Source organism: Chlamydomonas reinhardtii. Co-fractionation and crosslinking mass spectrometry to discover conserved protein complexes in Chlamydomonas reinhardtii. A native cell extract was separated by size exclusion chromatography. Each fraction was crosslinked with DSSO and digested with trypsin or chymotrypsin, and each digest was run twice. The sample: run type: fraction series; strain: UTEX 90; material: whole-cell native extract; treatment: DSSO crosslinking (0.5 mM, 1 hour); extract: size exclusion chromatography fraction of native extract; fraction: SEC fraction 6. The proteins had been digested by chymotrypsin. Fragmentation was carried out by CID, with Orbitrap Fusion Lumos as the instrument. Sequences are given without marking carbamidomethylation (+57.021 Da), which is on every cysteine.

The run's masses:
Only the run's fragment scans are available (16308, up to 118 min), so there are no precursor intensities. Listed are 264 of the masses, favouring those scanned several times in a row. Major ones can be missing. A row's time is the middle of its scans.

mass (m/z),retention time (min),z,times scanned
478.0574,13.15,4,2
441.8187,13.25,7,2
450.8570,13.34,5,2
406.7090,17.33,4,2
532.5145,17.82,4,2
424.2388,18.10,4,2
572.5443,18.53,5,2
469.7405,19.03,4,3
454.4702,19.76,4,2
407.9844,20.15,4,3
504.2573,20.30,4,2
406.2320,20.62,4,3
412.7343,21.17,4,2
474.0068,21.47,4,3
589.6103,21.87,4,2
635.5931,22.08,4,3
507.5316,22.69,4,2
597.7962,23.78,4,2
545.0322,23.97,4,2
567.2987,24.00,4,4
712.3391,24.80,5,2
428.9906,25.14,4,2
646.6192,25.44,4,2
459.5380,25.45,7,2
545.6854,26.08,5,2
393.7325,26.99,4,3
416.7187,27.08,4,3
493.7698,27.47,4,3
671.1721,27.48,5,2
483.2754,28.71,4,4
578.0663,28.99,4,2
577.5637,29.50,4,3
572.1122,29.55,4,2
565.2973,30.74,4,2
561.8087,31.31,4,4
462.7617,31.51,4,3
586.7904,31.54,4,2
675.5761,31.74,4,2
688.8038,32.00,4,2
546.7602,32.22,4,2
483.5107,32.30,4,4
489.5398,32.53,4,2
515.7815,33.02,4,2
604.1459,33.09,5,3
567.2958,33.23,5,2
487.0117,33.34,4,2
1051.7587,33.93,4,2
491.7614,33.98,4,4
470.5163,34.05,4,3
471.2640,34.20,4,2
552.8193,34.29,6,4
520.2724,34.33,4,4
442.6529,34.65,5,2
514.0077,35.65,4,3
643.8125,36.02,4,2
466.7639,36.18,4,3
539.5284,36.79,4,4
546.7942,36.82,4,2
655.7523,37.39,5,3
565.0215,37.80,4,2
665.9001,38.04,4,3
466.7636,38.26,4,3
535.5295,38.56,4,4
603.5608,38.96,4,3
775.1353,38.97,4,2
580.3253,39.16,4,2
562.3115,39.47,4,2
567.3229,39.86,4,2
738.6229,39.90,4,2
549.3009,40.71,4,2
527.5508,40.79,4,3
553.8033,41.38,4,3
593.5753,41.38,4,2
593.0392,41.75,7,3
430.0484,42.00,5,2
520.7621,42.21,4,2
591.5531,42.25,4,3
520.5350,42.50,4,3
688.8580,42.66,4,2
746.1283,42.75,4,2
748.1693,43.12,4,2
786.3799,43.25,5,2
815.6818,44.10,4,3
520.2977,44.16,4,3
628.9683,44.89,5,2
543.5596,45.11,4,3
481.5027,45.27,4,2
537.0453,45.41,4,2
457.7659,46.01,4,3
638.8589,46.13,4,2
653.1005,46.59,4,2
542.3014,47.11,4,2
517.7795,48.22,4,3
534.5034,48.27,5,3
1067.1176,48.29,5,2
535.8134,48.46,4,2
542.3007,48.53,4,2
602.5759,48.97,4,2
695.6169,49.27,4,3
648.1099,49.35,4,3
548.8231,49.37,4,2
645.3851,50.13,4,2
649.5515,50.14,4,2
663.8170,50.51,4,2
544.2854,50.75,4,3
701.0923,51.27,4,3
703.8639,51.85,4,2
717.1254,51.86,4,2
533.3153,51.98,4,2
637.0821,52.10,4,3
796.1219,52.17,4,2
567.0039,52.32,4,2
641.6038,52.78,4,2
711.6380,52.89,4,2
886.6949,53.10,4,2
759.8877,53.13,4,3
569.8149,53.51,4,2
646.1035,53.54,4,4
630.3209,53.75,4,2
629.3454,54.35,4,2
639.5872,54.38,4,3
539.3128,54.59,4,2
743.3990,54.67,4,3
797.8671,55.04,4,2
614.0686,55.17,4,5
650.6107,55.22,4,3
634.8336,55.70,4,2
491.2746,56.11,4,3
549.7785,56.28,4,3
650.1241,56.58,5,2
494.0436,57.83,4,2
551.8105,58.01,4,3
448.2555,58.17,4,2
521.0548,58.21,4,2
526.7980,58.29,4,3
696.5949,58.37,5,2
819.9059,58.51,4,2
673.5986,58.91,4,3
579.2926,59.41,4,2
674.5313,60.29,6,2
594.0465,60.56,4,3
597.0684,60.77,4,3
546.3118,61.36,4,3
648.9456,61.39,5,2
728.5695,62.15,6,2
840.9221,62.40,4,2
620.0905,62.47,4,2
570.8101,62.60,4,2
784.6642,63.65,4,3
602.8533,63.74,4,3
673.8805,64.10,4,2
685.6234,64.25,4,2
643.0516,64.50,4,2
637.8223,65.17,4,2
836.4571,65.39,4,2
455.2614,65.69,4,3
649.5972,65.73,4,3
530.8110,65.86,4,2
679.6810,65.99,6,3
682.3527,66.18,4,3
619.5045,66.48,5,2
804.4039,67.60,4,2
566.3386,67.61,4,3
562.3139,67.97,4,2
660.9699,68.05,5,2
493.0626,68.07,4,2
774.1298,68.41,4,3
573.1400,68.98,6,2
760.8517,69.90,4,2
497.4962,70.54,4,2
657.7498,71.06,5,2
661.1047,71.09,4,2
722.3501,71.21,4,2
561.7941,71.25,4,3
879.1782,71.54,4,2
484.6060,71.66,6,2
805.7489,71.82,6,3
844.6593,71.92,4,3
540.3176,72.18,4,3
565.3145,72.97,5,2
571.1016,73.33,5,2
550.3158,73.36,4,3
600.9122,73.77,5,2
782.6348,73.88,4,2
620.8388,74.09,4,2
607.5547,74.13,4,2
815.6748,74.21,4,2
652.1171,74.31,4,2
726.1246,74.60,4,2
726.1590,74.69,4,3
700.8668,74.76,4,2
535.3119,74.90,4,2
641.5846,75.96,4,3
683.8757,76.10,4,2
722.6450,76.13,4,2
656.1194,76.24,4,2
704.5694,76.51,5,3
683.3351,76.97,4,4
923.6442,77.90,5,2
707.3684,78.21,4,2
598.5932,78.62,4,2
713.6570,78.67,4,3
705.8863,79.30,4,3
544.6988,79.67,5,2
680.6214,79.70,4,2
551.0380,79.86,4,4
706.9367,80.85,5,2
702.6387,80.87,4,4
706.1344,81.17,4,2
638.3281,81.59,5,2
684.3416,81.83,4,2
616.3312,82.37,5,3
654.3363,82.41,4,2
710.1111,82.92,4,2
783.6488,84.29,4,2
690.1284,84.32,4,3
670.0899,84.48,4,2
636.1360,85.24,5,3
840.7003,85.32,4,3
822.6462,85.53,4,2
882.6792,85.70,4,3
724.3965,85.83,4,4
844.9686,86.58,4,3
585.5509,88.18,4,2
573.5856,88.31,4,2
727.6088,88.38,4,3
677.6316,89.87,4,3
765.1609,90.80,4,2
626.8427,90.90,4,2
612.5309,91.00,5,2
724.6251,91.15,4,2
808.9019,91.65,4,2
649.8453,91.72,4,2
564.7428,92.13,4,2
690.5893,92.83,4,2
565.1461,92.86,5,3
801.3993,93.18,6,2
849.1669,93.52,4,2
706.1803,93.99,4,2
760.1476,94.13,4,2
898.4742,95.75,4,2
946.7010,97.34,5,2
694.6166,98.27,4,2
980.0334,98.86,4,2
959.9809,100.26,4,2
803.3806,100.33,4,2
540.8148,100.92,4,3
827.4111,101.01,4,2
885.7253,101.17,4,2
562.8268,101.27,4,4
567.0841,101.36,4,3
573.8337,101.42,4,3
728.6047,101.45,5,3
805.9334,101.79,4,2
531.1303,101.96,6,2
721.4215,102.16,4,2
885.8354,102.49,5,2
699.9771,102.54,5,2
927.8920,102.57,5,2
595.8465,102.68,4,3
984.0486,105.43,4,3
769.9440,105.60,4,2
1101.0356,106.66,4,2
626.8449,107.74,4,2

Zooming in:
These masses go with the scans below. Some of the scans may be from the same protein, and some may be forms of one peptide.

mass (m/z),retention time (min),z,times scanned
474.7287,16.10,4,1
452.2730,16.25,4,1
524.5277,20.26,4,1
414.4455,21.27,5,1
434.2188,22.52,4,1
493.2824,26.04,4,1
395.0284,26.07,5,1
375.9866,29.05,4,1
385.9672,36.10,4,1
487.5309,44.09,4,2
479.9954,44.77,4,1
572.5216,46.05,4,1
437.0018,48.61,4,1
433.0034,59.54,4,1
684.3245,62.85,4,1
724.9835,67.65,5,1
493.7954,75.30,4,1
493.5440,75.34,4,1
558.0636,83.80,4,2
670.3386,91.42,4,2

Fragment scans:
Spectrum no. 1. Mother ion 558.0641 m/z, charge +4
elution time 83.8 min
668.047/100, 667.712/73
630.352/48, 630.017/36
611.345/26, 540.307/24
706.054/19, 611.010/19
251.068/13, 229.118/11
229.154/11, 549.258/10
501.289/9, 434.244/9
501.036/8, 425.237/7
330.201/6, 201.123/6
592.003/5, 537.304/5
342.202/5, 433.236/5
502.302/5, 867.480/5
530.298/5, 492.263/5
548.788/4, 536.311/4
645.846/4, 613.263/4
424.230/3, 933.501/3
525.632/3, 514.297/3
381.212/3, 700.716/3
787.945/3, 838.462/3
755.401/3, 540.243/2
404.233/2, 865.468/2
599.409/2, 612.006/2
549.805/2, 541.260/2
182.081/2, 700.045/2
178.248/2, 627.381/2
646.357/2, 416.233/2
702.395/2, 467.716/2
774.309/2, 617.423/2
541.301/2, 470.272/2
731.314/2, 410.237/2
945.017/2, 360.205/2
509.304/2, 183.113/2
Peptide matches:
#1 IDLGGVTGLLHVSQISHDRVL, probability 90%
Peak assignments: 502.30 is y4, 645.85 is y11^2+, 702.40 is y12^2+, 592.00 is y16^3+, 611.01 is y17^3+, 630.02 is y18^3+, 667.71 is y19^3+, 501.04 is y19^4+, 706.05 is y20^3+, 229.12 is b2, 342.20 is b3, 700.05 is b20^3+, 381.21 is b4-H2O, 537.30 is b6-H2O, 201.12 is a2, 501.29 is y19^4+ 13C, 611.35 is y17^3+ 13C, 630.35 is y18^3+ 13C, 668.05 is y19^3+ 13C

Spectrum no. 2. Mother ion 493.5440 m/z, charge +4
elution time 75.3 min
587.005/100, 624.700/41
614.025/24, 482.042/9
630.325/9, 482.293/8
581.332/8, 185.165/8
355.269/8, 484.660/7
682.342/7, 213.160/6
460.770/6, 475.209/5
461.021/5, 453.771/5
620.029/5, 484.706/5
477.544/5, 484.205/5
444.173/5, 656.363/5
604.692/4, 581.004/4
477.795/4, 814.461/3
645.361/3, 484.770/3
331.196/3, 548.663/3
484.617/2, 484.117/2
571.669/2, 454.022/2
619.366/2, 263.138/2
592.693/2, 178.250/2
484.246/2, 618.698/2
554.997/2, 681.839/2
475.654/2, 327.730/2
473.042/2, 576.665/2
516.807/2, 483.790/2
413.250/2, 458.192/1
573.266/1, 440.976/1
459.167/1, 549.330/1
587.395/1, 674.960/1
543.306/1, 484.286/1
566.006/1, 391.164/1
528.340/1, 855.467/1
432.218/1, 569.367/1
Peptide matches:
#1 VLDKILQEGDKIKVM(ox)IL, probability 99%
Peak assignments: 516.81 is y9^2+, 581.33 is y10^2+, 645.36 is y11^2+, 548.66 is y14^3+, 587.01 is y15^3+, 624.70 is y16^3+, 213.16 is b2, 569.37 is b5, 614.03 is b16^3+, 549.33 is y10-CH4SO^2+, 185.17 is a2, 477.54 is precursor-CH4SO^4+, 355.27 is internal KIL, 477.80 is precursor-CH4SO^4+ 13C

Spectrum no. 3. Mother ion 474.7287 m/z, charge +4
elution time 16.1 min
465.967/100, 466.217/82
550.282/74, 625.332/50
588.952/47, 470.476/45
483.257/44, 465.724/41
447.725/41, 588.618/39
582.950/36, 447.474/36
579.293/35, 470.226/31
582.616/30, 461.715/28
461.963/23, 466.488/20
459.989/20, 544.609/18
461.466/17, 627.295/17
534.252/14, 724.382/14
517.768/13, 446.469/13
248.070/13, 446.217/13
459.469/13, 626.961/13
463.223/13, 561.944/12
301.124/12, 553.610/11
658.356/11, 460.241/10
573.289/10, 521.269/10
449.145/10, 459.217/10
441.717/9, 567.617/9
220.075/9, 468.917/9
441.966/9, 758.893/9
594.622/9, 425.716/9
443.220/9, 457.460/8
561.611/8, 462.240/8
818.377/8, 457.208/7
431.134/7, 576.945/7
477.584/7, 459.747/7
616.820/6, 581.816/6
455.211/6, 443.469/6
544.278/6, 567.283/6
Peptide matches:
#1 CSSNPTSKVCLKDSAKN, probability 99%
Peak assignments: 534.25 is y5, 517.77 is y9^2+, 581.82 is y10^2+, 625.33 is y11^2+, 724.38 is y13^2+, 483.26 is y13^3+, 521.27 is y14^3+, 550.28 is y15^3+, 579.29 is y16^3+, 248.07 is b2, 449.15 is b4, 818.38 is b15^2+, 588.62 is b16^3+, 616.82 is y11-NH3^2+, 431.13 is b4-H2O, 220.08 is a2, 470.23 is precursor-H2O^4+, 470.48 is precursor-NH3^4+, 588.95 is b16^3+ 13C

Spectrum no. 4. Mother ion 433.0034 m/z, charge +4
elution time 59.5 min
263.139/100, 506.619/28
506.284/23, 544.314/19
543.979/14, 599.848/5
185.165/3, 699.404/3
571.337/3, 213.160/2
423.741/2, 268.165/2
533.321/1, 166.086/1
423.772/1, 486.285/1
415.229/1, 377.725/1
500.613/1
Peptide matches:
#1 VLDKILQEGDKIKVM, probability 35%
#2 ITAALAGTLAPVDAKGLF, probability 10%
More than one peptide fits the precursor and some of the fragments.
Peak assignments (first sequence): 506.28 is y13^3+, 543.98 is y14^3+, 213.16 is b2, 185.17 is a2, 506.62 is y13^3+ 13C, 544.31 is y14^3+ 13C

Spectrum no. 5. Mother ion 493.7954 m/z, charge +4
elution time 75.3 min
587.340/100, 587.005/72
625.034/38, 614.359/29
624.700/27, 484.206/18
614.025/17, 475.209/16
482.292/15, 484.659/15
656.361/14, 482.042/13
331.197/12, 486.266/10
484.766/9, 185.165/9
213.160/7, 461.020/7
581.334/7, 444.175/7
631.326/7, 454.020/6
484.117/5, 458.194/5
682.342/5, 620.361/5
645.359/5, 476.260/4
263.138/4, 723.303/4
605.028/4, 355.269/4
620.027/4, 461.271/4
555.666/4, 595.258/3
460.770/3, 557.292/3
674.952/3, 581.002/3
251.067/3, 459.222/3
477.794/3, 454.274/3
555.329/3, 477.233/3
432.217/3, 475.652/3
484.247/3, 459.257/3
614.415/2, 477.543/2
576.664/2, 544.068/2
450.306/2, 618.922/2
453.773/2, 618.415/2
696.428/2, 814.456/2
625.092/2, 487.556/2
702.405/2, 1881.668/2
Peptide matches:
#1 VLDKILQEGDKIKVM(ox)IL via the M+1 peak, probability 75%
Peak assignments: 581.33 is y10^2+, 645.36 is y11^2+, 587.01 is y15^3+, 624.70 is y16^3+, 213.16 is b2, 614.03 is b16^3+, 461.27 is b8-H2O^2+, 185.17 is a2, 477.54 is precursor-CH4SO^4+, 355.27 is internal KIL, 477.79 is precursor-CH4SO^4+ 13C, 587.34 is y15^3+ 13C, 614.36 is b16^3+ 13C, 625.03 is y16^3+ 13C

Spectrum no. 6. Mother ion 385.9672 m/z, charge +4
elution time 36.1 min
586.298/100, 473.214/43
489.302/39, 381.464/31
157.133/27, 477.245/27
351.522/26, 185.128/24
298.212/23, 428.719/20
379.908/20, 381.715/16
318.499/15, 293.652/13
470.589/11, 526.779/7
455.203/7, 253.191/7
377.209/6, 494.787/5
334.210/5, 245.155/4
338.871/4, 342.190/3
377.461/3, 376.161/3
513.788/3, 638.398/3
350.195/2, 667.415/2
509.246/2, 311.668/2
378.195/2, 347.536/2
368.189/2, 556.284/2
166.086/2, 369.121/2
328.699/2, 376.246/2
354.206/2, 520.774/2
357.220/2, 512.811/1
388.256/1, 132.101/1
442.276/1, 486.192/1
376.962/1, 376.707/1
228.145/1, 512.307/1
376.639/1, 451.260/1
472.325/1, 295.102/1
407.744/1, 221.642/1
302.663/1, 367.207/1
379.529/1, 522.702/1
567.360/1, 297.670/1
Peptide matches:
#1 HNEKISFPVTQKL, probability 99%
Peak assignments: 132.10 is y1, 388.26 is y3, 489.30 is y4, 245.16 is y4^2+, 509.25 is b4, 311.67 is b5^2+, 428.72 is b7^2+, 477.25 is b8^2+, 318.50 is b8^3+, 526.78 is b9^2+, 351.52 is b9^3+, 470.59 is b12^3+, 667.42 is y6-H2O, 334.21 is y6-H2O^2+, 407.74 is y7-H2O^2+, 451.26 is y8-H2O^2+, 302.66 is b5-H2O^2+, 381.46 is precursor-H2O^4+, 381.72 is precursor-H2O^4+ 13C

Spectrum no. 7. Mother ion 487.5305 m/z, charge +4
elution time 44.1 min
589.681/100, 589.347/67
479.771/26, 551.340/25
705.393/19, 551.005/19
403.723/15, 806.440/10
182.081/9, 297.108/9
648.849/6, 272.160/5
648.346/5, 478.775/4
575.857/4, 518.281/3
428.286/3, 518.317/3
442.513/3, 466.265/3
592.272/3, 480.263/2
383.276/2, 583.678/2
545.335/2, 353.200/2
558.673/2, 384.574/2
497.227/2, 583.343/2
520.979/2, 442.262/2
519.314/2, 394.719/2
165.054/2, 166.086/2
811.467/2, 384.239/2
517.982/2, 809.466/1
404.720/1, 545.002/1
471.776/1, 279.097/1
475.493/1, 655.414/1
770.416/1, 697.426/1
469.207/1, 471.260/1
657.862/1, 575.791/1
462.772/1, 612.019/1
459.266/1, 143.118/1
Peptide matches:
#1 RVRPSSIQIIKTATVDY, probability 90%
Peak assignments: 182.08 is y1, 297.11 is y2, 497.23 is y4, 462.77 is b8^2+, 519.31 is b9^2+, 575.86 is b10^2+, 384.24 is b10^3+, 517.98 is b14^3+, 551.01 is b15^3+, 589.35 is b16^3+, 279.10 is y2-H2O, 272.16 is internal ATV, 442.26 is internal SIQI, 384.57 is b10^3+ 13C, 551.34 is b15^3+ 13C, 589.68 is b16^3+ 13C

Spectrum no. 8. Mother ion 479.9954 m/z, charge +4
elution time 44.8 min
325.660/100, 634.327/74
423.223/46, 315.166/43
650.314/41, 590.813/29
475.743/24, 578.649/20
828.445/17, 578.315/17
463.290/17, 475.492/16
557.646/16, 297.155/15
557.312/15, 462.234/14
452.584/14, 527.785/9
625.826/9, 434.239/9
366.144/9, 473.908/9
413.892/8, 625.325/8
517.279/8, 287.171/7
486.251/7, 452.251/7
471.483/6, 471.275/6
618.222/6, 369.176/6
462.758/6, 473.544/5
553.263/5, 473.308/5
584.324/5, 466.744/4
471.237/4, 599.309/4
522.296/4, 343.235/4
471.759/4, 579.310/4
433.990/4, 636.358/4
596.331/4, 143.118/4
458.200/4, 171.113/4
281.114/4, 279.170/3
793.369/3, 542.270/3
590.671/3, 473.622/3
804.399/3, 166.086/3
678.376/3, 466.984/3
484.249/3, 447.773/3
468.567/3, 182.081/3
Peptide matches:
#1 GHQNVRLIDFSPNEKY, probability 90%
Peak assignments: 182.08 is y1, 553.26 is y4, 650.31 is y5, 325.66 is y5^2+, 369.18 is y6^2+, 517.28 is b9^2+, 590.81 is b10^2+, 634.33 is b11^2+, 423.22 is b11^3+, 804.40 is b14^2+, 625.33 is b11-H2O^2+, 475.49 is precursor-H2O^4+, 475.74 is precursor-NH3^4+, 625.83 is b11-H2O^2+ 13C

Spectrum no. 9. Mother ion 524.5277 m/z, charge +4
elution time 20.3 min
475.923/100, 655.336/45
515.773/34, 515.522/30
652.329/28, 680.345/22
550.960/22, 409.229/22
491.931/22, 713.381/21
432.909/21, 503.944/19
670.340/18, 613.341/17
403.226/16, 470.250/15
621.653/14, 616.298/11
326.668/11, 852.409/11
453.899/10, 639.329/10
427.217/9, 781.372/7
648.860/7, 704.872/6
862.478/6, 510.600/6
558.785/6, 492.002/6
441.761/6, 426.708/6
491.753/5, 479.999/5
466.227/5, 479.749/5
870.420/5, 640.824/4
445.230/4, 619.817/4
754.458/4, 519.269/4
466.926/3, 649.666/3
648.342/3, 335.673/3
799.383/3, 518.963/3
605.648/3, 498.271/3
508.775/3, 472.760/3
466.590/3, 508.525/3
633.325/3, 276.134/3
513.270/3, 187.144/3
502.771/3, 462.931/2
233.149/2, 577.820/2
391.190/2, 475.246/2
Peptide matches:
#1 RKRVEQAAQSAAEPQPDTL, probability 90%
Peak assignments: 233.15 is y2, 445.23 is y4, 670.34 is y6, 799.38 is y7, 870.42 is y8, 577.82 is b10^2+, 613.34 is b11^2+, 409.23 is b11^3+, 648.86 is b12^2+, 432.91 is b12^3+, 713.38 is b13^2+, 475.92 is b13^3+, 550.96 is b15^3+, 621.65 is b17^3+, 655.34 is b18^3+, 427.22 is y4-H2O, 652.33 is y6-H2O, 781.37 is y7-H2O, 852.41 is y8-H2O, 704.87 is b13-NH3^2+

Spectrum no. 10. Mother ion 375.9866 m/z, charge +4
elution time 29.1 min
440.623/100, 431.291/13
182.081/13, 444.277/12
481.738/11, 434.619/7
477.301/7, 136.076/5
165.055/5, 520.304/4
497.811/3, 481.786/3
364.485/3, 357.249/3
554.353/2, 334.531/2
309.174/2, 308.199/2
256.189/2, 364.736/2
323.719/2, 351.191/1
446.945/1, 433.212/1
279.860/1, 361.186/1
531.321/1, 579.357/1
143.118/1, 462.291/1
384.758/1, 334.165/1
Peptide matches:
#1 AVRIVKTPGGKLVY, probability 99%
Peak assignments: 182.08 is y1, 481.79 is y9^2+, 531.32 is y10^2+, 444.28 is y12^3+, 477.30 is y13^3+, 384.76 is b7^2+, 308.20 is b9^3+, 554.35 is b11^2+, 440.62 is b13^3+, 143.12 is a2, 136.08 is imm. Y

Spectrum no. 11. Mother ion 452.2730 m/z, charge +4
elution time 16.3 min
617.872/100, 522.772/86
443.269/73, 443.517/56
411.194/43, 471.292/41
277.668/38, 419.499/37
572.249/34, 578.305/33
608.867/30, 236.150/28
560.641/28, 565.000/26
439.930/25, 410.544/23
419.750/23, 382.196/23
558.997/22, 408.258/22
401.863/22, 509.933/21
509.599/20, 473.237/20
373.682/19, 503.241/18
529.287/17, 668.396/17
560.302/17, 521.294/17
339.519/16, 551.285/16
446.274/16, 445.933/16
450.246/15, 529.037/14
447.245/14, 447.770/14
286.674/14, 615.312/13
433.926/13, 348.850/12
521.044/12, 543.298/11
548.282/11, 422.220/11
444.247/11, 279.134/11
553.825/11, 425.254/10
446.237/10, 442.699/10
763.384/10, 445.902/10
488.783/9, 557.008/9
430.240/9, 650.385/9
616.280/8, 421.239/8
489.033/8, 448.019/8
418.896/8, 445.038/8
Peptide matches:
#1 HTKSNAVRIVKTPGGKL, probability 90%
Peak assignments: 471.29 is y5, 236.15 is y5^2+, 286.67 is y6^2+, 557.01 is y16^3+, 553.83 is b10^2+, 617.87 is b11^2+, 668.40 is b12^2+, 445.93 is b12^3+, 559.00 is b16^3+, 277.67 is y6-H2O^2+, 608.87 is b11-H2O^2+, 447.77 is precursor-H2O^4+, 448.02 is precursor-NH3^4+

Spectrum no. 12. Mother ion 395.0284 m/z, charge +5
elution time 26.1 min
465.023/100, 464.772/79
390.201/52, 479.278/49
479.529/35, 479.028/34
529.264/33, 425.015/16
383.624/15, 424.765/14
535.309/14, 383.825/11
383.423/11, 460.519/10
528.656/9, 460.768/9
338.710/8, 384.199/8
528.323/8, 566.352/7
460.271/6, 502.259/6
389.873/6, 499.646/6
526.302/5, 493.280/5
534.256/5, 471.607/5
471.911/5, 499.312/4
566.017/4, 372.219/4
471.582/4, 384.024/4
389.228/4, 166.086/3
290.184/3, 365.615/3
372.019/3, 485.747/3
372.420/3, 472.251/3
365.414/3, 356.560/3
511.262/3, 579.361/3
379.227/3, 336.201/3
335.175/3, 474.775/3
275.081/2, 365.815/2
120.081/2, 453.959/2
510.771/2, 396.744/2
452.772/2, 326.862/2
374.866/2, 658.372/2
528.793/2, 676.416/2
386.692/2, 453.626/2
Peptide matches:
#1 GGCLSHKVVKERIIRAF via the M+1 peak, probability 85%
Peak assignments: 166.09 is y1, 452.77 is y7^2+, 566.35 is y9^2+, 453.63 is y11^3+, 499.31 is y12^3+, 528.32 is y13^3+, 566.02 is y14^3+, 372.02 is y15^5+, 383.42 is y16^5+, 275.08 is b3, 493.28 is precursor^4+, 120.08 is imm. F, 372.22 is y15^5+ 13C, 372.42 is y15^5+ 13C2, 383.62 is y16^5+ 13C, 383.83 is y16^5+ 13C2, 384.02 is y16^5+ 13C3, 453.96 is y11^3+ 13C, 499.65 is y12^3+ 13C, 528.66 is y13^3+ 13C

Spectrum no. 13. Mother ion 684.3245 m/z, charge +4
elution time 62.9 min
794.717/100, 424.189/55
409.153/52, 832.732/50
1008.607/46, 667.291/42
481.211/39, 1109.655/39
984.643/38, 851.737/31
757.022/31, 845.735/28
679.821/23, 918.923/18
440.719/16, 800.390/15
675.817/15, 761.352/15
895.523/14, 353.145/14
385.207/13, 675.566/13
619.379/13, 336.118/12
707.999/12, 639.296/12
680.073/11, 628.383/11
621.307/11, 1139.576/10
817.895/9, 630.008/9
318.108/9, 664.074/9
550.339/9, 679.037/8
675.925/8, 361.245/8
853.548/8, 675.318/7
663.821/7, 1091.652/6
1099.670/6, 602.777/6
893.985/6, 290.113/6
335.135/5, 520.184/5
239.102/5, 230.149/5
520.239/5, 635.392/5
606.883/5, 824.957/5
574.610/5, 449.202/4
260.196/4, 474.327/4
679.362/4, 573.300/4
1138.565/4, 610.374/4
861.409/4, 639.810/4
Peptide matches:
#1 AFVEM(ox)ARKEDADAALSDERFINGY, probability 90%
Peak assignments: 239.10 is y2, 353.15 is y3, 761.35 is b14^2+, 817.90 is b15^2+, 861.41 is b16^2+, 574.61 is b16^3+, 918.92 is b17^2+, 708.00 is b19^3+, 757.02 is b20^3+, 794.72 is b21^3+, 832.73 is b22^3+, 851.74 is b23^3+, 335.14 is y3-H2O, 336.12 is y3-NH3, 449.20 is y4-NH3, 440.72 is y7-H2O^2+, 679.82 is precursor-H2O^4+, 680.07 is precursor-NH3^4+

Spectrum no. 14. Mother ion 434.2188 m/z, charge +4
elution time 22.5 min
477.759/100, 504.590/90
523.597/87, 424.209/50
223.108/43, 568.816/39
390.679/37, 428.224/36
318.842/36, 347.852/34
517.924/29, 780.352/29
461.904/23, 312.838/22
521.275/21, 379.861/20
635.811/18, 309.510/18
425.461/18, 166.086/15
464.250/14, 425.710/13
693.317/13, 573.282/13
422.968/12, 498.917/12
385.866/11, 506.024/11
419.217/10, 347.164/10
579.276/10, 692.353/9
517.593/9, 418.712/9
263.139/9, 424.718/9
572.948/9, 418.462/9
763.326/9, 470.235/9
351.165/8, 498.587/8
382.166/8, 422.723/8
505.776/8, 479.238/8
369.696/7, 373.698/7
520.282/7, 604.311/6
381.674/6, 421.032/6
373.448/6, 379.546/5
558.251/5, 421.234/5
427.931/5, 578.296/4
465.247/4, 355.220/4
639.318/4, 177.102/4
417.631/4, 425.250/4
Peptide matches:
#1 SHKRASSTVSNDIQGF, probability 99%
Peak assignments: 166.09 is y1, 223.11 is y2, 351.17 is y3, 464.25 is y4, 579.28 is y5, 693.32 is y6, 780.35 is y7, 177.10 is b3^2+, 428.22 is b8^2+, 477.76 is b9^2+, 318.84 is b9^3+, 521.28 is b10^2+, 347.85 is b10^3+, 578.30 is b11^2+, 385.87 is b11^3+, 635.81 is b12^2+, 424.21 is b12^3+, 692.35 is b13^2+, 461.90 is b13^3+, 504.59 is b14^3+, 523.60 is b15^3+, 763.33 is y7-NH3, 419.22 is b8-H2O^2+

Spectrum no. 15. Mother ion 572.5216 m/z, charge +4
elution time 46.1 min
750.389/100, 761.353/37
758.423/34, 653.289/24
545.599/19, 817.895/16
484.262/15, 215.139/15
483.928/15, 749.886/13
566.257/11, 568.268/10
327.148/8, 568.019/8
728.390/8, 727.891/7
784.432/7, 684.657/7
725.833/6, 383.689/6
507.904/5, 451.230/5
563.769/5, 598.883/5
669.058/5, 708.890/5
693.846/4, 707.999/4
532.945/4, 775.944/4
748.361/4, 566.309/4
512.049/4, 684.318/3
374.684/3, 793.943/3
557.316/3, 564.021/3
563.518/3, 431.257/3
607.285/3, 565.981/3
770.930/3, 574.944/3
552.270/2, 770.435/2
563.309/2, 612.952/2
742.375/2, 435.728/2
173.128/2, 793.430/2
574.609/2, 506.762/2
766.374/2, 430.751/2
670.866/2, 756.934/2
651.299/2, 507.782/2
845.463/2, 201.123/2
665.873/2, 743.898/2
Against scan 13, the neutral mass is about 447.21 Da lighter. Shared peaks include scan 13's b14^2+, b15^2+, b16^3+ and b19^3+.
Peptide matches:
#1 AFVEM(ox)ARKEDADAALSDERF, probability 90%
Peak assignments: 451.23 is y3, 566.26 is y4, 653.29 is y5, 327.15 is y5^2+, 766.37 is y6, 383.69 is y6^2+, 725.83 is b13^2+, 761.35 is b14^2+, 507.90 is b14^3+, 817.90 is b15^2+, 545.60 is b15^3+, 574.61 is b16^3+, 612.95 is b17^3+, 708.00 is b19^3+, 748.36 is y6-H2O, 374.68 is y6-H2O^2+, 568.02 is precursor-H2O^4+, 568.27 is precursor-NH3^4+, 574.94 is b16^3+ 13C

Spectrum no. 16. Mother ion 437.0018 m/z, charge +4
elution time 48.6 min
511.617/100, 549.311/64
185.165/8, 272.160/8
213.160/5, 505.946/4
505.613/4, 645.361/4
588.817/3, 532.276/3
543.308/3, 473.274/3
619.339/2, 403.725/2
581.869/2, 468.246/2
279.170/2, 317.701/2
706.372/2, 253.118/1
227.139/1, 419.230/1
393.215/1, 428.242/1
Relative to scan 2, this peptide measures about 226.17 Da lighter. Shared peaks include that scan's b2. Shifted by that mass, divided by the ion's charge: scan 2's y9^2+ to 403.73 (y7^2+ here), y10^2+ to 468.25 (y8^2+ here), y11^2+ to 532.28 (y9^2+ here), y14^3+ to 473.27 (y12^3+ here), y15^3+ to 511.62 (y13^3+ here).
Peptide matches:
#1 VLDKILQEGDKIKVM(ox), probability 99%
Peak assignments: 393.22 is y3, 317.70 is y5^2+, 403.73 is y7^2+, 468.25 is y8^2+, 532.28 is y9^2+, 588.82 is y10^2+, 645.36 is y11^2+, 473.27 is y12^3+, 511.62 is y13^3+, 549.31 is y14^3+, 213.16 is b2, 185.17 is a2

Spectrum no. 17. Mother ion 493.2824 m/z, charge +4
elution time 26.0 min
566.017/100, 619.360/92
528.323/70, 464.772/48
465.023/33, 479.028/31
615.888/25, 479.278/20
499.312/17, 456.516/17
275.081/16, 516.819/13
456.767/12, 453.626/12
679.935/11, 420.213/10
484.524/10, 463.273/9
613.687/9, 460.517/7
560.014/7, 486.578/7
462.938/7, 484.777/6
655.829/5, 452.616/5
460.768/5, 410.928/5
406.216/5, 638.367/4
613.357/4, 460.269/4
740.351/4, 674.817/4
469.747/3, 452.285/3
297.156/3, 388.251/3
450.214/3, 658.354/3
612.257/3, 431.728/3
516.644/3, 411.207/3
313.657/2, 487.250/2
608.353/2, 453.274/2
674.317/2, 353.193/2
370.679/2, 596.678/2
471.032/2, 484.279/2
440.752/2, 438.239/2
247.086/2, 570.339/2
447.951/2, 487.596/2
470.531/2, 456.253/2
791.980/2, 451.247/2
Peptide matches:
#1 GGCLSHKVVKERIIRAF, probability 99%
Peak assignments: 388.25 is y6^2+, 516.82 is y8^2+, 615.89 is y10^2+, 410.93 is y10^3+, 679.94 is y11^2+, 453.63 is y11^3+, 499.31 is y12^3+, 791.98 is y13^2+, 528.32 is y13^3+, 566.02 is y14^3+, 619.36 is y15^3+, 464.77 is y15^4+, 638.37 is y16^3+, 479.03 is y16^4+, 275.08 is b3, 612.26 is b6, 740.35 is b7, 370.68 is b7^2+, 420.21 is b8^2+, 469.75 is b9^2+, 451.25 is b12^3+, 411.21 is b8-H2O^2+, 247.09 is a3, 353.19 is internal SHK, 465.02 is y15^4+ 13C, 479.28 is y16^4+ 13C

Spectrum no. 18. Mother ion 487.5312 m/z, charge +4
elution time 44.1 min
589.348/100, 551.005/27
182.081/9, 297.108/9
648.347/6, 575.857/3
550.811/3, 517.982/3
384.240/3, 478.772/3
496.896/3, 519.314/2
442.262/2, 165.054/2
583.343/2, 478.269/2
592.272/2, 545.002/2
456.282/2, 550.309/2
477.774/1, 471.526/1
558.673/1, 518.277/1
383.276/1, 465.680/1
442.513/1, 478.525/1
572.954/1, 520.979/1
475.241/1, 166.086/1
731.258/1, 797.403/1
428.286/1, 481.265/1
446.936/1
Same precursor as scan 7 and at about the same time. Recurring here: scan 7's b9^2+, b10^2+, b10^3+, b14^3+, b15^3+, b16^3+, y1 and y2.
Peptide matches:
#1 RVRPSSIQIIKTATVDY, probability 90%
Peak assignments: 182.08 is y1, 297.11 is y2, 797.40 is y7, 519.31 is b9^2+, 575.86 is b10^2+, 384.24 is b10^3+, 517.98 is b14^3+, 551.01 is b15^3+, 589.35 is b16^3+, 442.26 is internal SIQI

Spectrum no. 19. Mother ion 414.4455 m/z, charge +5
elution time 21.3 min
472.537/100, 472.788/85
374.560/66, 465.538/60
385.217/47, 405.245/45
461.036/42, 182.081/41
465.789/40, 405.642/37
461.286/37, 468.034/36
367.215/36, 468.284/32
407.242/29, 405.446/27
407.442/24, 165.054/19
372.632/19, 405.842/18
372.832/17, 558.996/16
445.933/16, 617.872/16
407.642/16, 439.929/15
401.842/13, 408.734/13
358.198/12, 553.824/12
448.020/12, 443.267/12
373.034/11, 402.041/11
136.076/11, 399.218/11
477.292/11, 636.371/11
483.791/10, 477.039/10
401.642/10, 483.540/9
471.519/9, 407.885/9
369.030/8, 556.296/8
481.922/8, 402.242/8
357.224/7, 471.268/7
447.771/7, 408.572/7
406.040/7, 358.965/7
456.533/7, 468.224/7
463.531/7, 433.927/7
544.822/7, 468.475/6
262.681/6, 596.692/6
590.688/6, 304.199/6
Relative to scan 11, the neutral mass is about 262.13 Da heavier. The peaks in common include scan 11's b10^2+, b11^2+, b12^3+ and b16^3+.
Peptide matches:
#1 HTKSNAVRIVKTPGGKLVY, probability 99%
Peak assignments: 182.08 is y1, 636.37 is y6, 553.82 is b10^2+, 617.87 is b11^2+, 445.93 is b12^3+, 559.00 is b16^3+, 596.69 is b17^3+, 408.73 is y8-H2O^2+, 544.82 is b10-H2O^2+, 136.08 is imm. Y

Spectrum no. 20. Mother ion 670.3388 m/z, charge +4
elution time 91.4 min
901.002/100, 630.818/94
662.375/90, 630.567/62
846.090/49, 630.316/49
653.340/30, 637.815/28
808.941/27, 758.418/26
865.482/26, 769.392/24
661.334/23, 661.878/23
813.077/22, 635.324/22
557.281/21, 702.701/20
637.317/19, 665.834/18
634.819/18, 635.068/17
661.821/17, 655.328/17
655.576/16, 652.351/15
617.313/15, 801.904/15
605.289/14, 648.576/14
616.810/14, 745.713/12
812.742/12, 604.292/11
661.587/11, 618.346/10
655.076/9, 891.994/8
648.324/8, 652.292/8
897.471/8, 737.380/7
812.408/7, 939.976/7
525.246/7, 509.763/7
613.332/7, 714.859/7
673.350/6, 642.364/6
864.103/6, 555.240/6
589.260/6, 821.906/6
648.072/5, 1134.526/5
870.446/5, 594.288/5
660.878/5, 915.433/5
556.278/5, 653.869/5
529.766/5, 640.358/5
Peptide matches:
#1 AATEAEARYIEQLVDADEKWEKL, probability 99%
Peak assignments: 509.76 is y8^2+, 616.81 is y10^2+, 673.35 is y11^2+, 737.38 is y12^2+, 801.90 is y13^2+, 939.98 is y15^2+, 702.70 is y17^3+, 745.71 is y18^3+, 769.39 is y19^3+, 812.41 is y20^3+, 846.09 is y21^3+, 634.82 is y21^4+, 555.24 is b6-H2O, 529.77 is b10-H2O^2+, 594.29 is b11-H2O^2+, 714.86 is b13-H2O^2+, 821.91 is b15-H2O^2+, 915.43 is b17-NH3^2+, 665.83 is precursor-H2O^4+, 617.31 is y10^2+ 13C, 635.07 is y21^4+ 13C, 635.32 is y21^4+ 13C2, 812.74 is y20^3+ 13C, 813.08 is y20^3+ 13C2

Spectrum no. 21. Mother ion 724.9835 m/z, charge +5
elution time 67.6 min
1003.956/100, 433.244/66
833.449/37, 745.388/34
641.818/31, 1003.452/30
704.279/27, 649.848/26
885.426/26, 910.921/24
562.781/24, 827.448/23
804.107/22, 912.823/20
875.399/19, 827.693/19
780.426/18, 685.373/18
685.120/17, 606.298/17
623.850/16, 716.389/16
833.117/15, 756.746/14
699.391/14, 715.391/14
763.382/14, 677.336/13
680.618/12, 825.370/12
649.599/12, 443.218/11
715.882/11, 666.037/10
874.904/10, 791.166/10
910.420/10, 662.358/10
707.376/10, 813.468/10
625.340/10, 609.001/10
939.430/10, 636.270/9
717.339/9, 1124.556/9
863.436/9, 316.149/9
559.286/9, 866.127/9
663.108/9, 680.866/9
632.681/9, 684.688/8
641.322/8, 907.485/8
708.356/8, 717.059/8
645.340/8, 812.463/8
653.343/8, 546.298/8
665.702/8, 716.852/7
Peptide matches:
#1 RAEVAEAKKAAAAATAAATAAVTATAASPAAPADSAKPAE, probability 90%
Peak assignments: 316.15 is y3, 717.34 is y7, 885.43 is y9, 443.22 is y9^2+, 1124.56 is y12, 562.78 is y12^2+, 606.30 is y13^2+, 641.82 is y14^2+, 677.34 is y15^2+, 763.38 is y17^2+, 863.44 is y19^2+, 609.00 is b20^3+, 632.68 is b21^3+, 665.70 is b22^3+, 699.39 is b23^3+, 756.75 is b25^3+, 780.43 is b26^3+, 804.11 is b27^3+, 833.12 is b28^3+, 912.82 is b31^3+, 939.43 is y10-NH3, 666.04 is b22^3+ 13C, 833.45 is b28^3+ 13C

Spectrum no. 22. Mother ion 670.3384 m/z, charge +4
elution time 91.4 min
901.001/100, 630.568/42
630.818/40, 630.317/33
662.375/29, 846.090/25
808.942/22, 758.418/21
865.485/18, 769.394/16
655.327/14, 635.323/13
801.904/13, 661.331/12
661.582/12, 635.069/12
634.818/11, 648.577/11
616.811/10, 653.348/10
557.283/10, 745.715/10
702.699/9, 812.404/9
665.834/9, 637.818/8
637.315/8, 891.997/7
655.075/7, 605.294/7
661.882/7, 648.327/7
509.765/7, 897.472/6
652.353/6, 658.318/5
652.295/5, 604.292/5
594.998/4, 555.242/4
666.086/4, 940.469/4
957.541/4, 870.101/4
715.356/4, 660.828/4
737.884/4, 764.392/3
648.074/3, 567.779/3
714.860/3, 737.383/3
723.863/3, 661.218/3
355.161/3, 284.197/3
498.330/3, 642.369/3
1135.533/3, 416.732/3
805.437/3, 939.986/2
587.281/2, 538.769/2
Same precursor as scan 20 and at about the same time. The peaks in common include that scan's y13^2+, y15^2+, y17^3+, y18^3+, y19^3+, y20^3+, y21^3+ and y21^4+.
Peptide matches:
#1 AATEAEARYIEQLVDADEKWEKL, probability 99%
Peak assignments: 416.73 is y6^2+, 509.77 is y8^2+, 616.81 is y10^2+, 737.38 is y12^2+, 801.90 is y13^2+, 939.99 is y15^2+, 702.70 is y17^3+, 745.72 is y18^3+, 769.39 is y19^3+, 812.40 is y20^3+, 846.09 is y21^3+, 634.82 is y21^4+, 538.77 is b10^2+, 723.86 is b13^2+, 355.16 is b4-H2O, 555.24 is b6-H2O, 658.32 is b12-H2O^2+, 714.86 is b13-H2O^2+, 715.36 is b13-NH3^2+, 764.39 is b14-H2O^2+, 665.83 is precursor-H2O^4+, 666.09 is precursor-NH3^4+, 635.07 is y21^4+ 13C, 635.32 is y21^4+ 13C2, 737.88 is y12^2+ 13C

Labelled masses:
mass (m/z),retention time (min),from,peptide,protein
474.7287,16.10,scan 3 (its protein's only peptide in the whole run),CSSNPTSKVCLKDSAKN,Uncharacterized protein (A0A2K3DF54) (rests on one peptide)
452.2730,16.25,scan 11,HTKSNAVRIVKTPGGKL,Uncharacterized protein (A8J8P4)
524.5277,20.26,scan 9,RKRVEQAAQSAAEPQPDTL,Ribosomal protein S1 homologue (Q70DX8)
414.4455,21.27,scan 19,HTKSNAVRIVKTPGGKLVY,Uncharacterized protein (A8J8P4)
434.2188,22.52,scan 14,SHKRASSTVSNDIQGF,Ribosomal protein S1 homologue (Q70DX8)
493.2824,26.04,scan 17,GGCLSHKVVKERIIRAF,Uncharacterized protein (A8J8P4)
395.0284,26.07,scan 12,GGCLSHKVVKERIIRAF via the M+1 peak,Uncharacterized protein (A8J8P4)
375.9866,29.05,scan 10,AVRIVKTPGGKLVY,Uncharacterized protein (A8J8P4)
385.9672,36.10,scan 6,HNEKISFPVTQKL,60S ribosomal protein L18a (A8HN50)
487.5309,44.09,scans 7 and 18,RVRPSSIQIIKTATVDY,60S ribosomal protein L18a (A8HN50)
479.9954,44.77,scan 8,GHQNVRLIDFSPNEKY,Eukaryotic translation initiation factor 3 subunit B (A8IRV6)
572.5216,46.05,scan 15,AFVEM(ox)ARKEDADAALSDERF,Eukaryotic translation initiation factor 3 subunit B (A8IRV6)
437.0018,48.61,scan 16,VLDKILQEGDKIKVM(ox),Ribosomal protein S1 homologue (Q70DX8)
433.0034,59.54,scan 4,VLDKILQEGDKIKVM (only a guess),"Ribosomal protein S1 homologue (Q70DX8), if the peptide is right"
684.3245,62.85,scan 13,AFVEM(ox)ARKEDADAALSDERFINGY,Eukaryotic translation initiation factor 3 subunit B (A8IRV6)
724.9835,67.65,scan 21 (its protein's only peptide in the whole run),RAEVAEAKKAAAAATAAATAAVTATAASPAAPADSAKPAE,Uncharacterized protein (A8I0Y9) (rests on one peptide)
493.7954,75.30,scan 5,VLDKILQEGDKIKVM(ox)IL via the M+1 peak (uncertain),"Ribosomal protein S1 homologue (Q70DX8), if the peptide is right"
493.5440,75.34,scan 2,VLDKILQEGDKIKVM(ox)IL,Ribosomal protein S1 homologue (Q70DX8)
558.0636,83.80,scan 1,IDLGGVTGLLHVSQISHDRVL,Ribosomal protein S1 homologue (Q70DX8)
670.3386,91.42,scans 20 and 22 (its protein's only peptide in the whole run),AATEAEARYIEQLVDADEKWEKL,acetyl-CoA carboxytransferase (A8J646) (rests on one peptide)

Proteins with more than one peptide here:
- Scans 1, 2, 9, 14 and 16: 5 peptides of Ribosomal protein S1 homologue (S1, Q70DX8). These scans cover residues 293-308, 328-365 and 407-425 of its 436 residues. Scans 4 and 5 may belong here too.
- Scans 6, 7 and 18: 2 peptides of 60S ribosomal protein L18a (CHLRE_01g047750v5, A8HN50). These scans cover residues 120-136 and 148-160 of its 182 residues.
- Scans 8, 13 and 15: 3 peptides of Eukaryotic translation initiation factor 3 subunit B (CHLRE_03g190100v5, A8IRV6). These scans cover residues 116-139 and 258-273 of its 718 residues.
- Scans 10, 11, 12, 17 and 19: 4 peptides of Uncharacterized protein (CHLRE_16g661050v5, A8J8P4). These scans cover residues 14-32 and 77-93 of its 117 residues.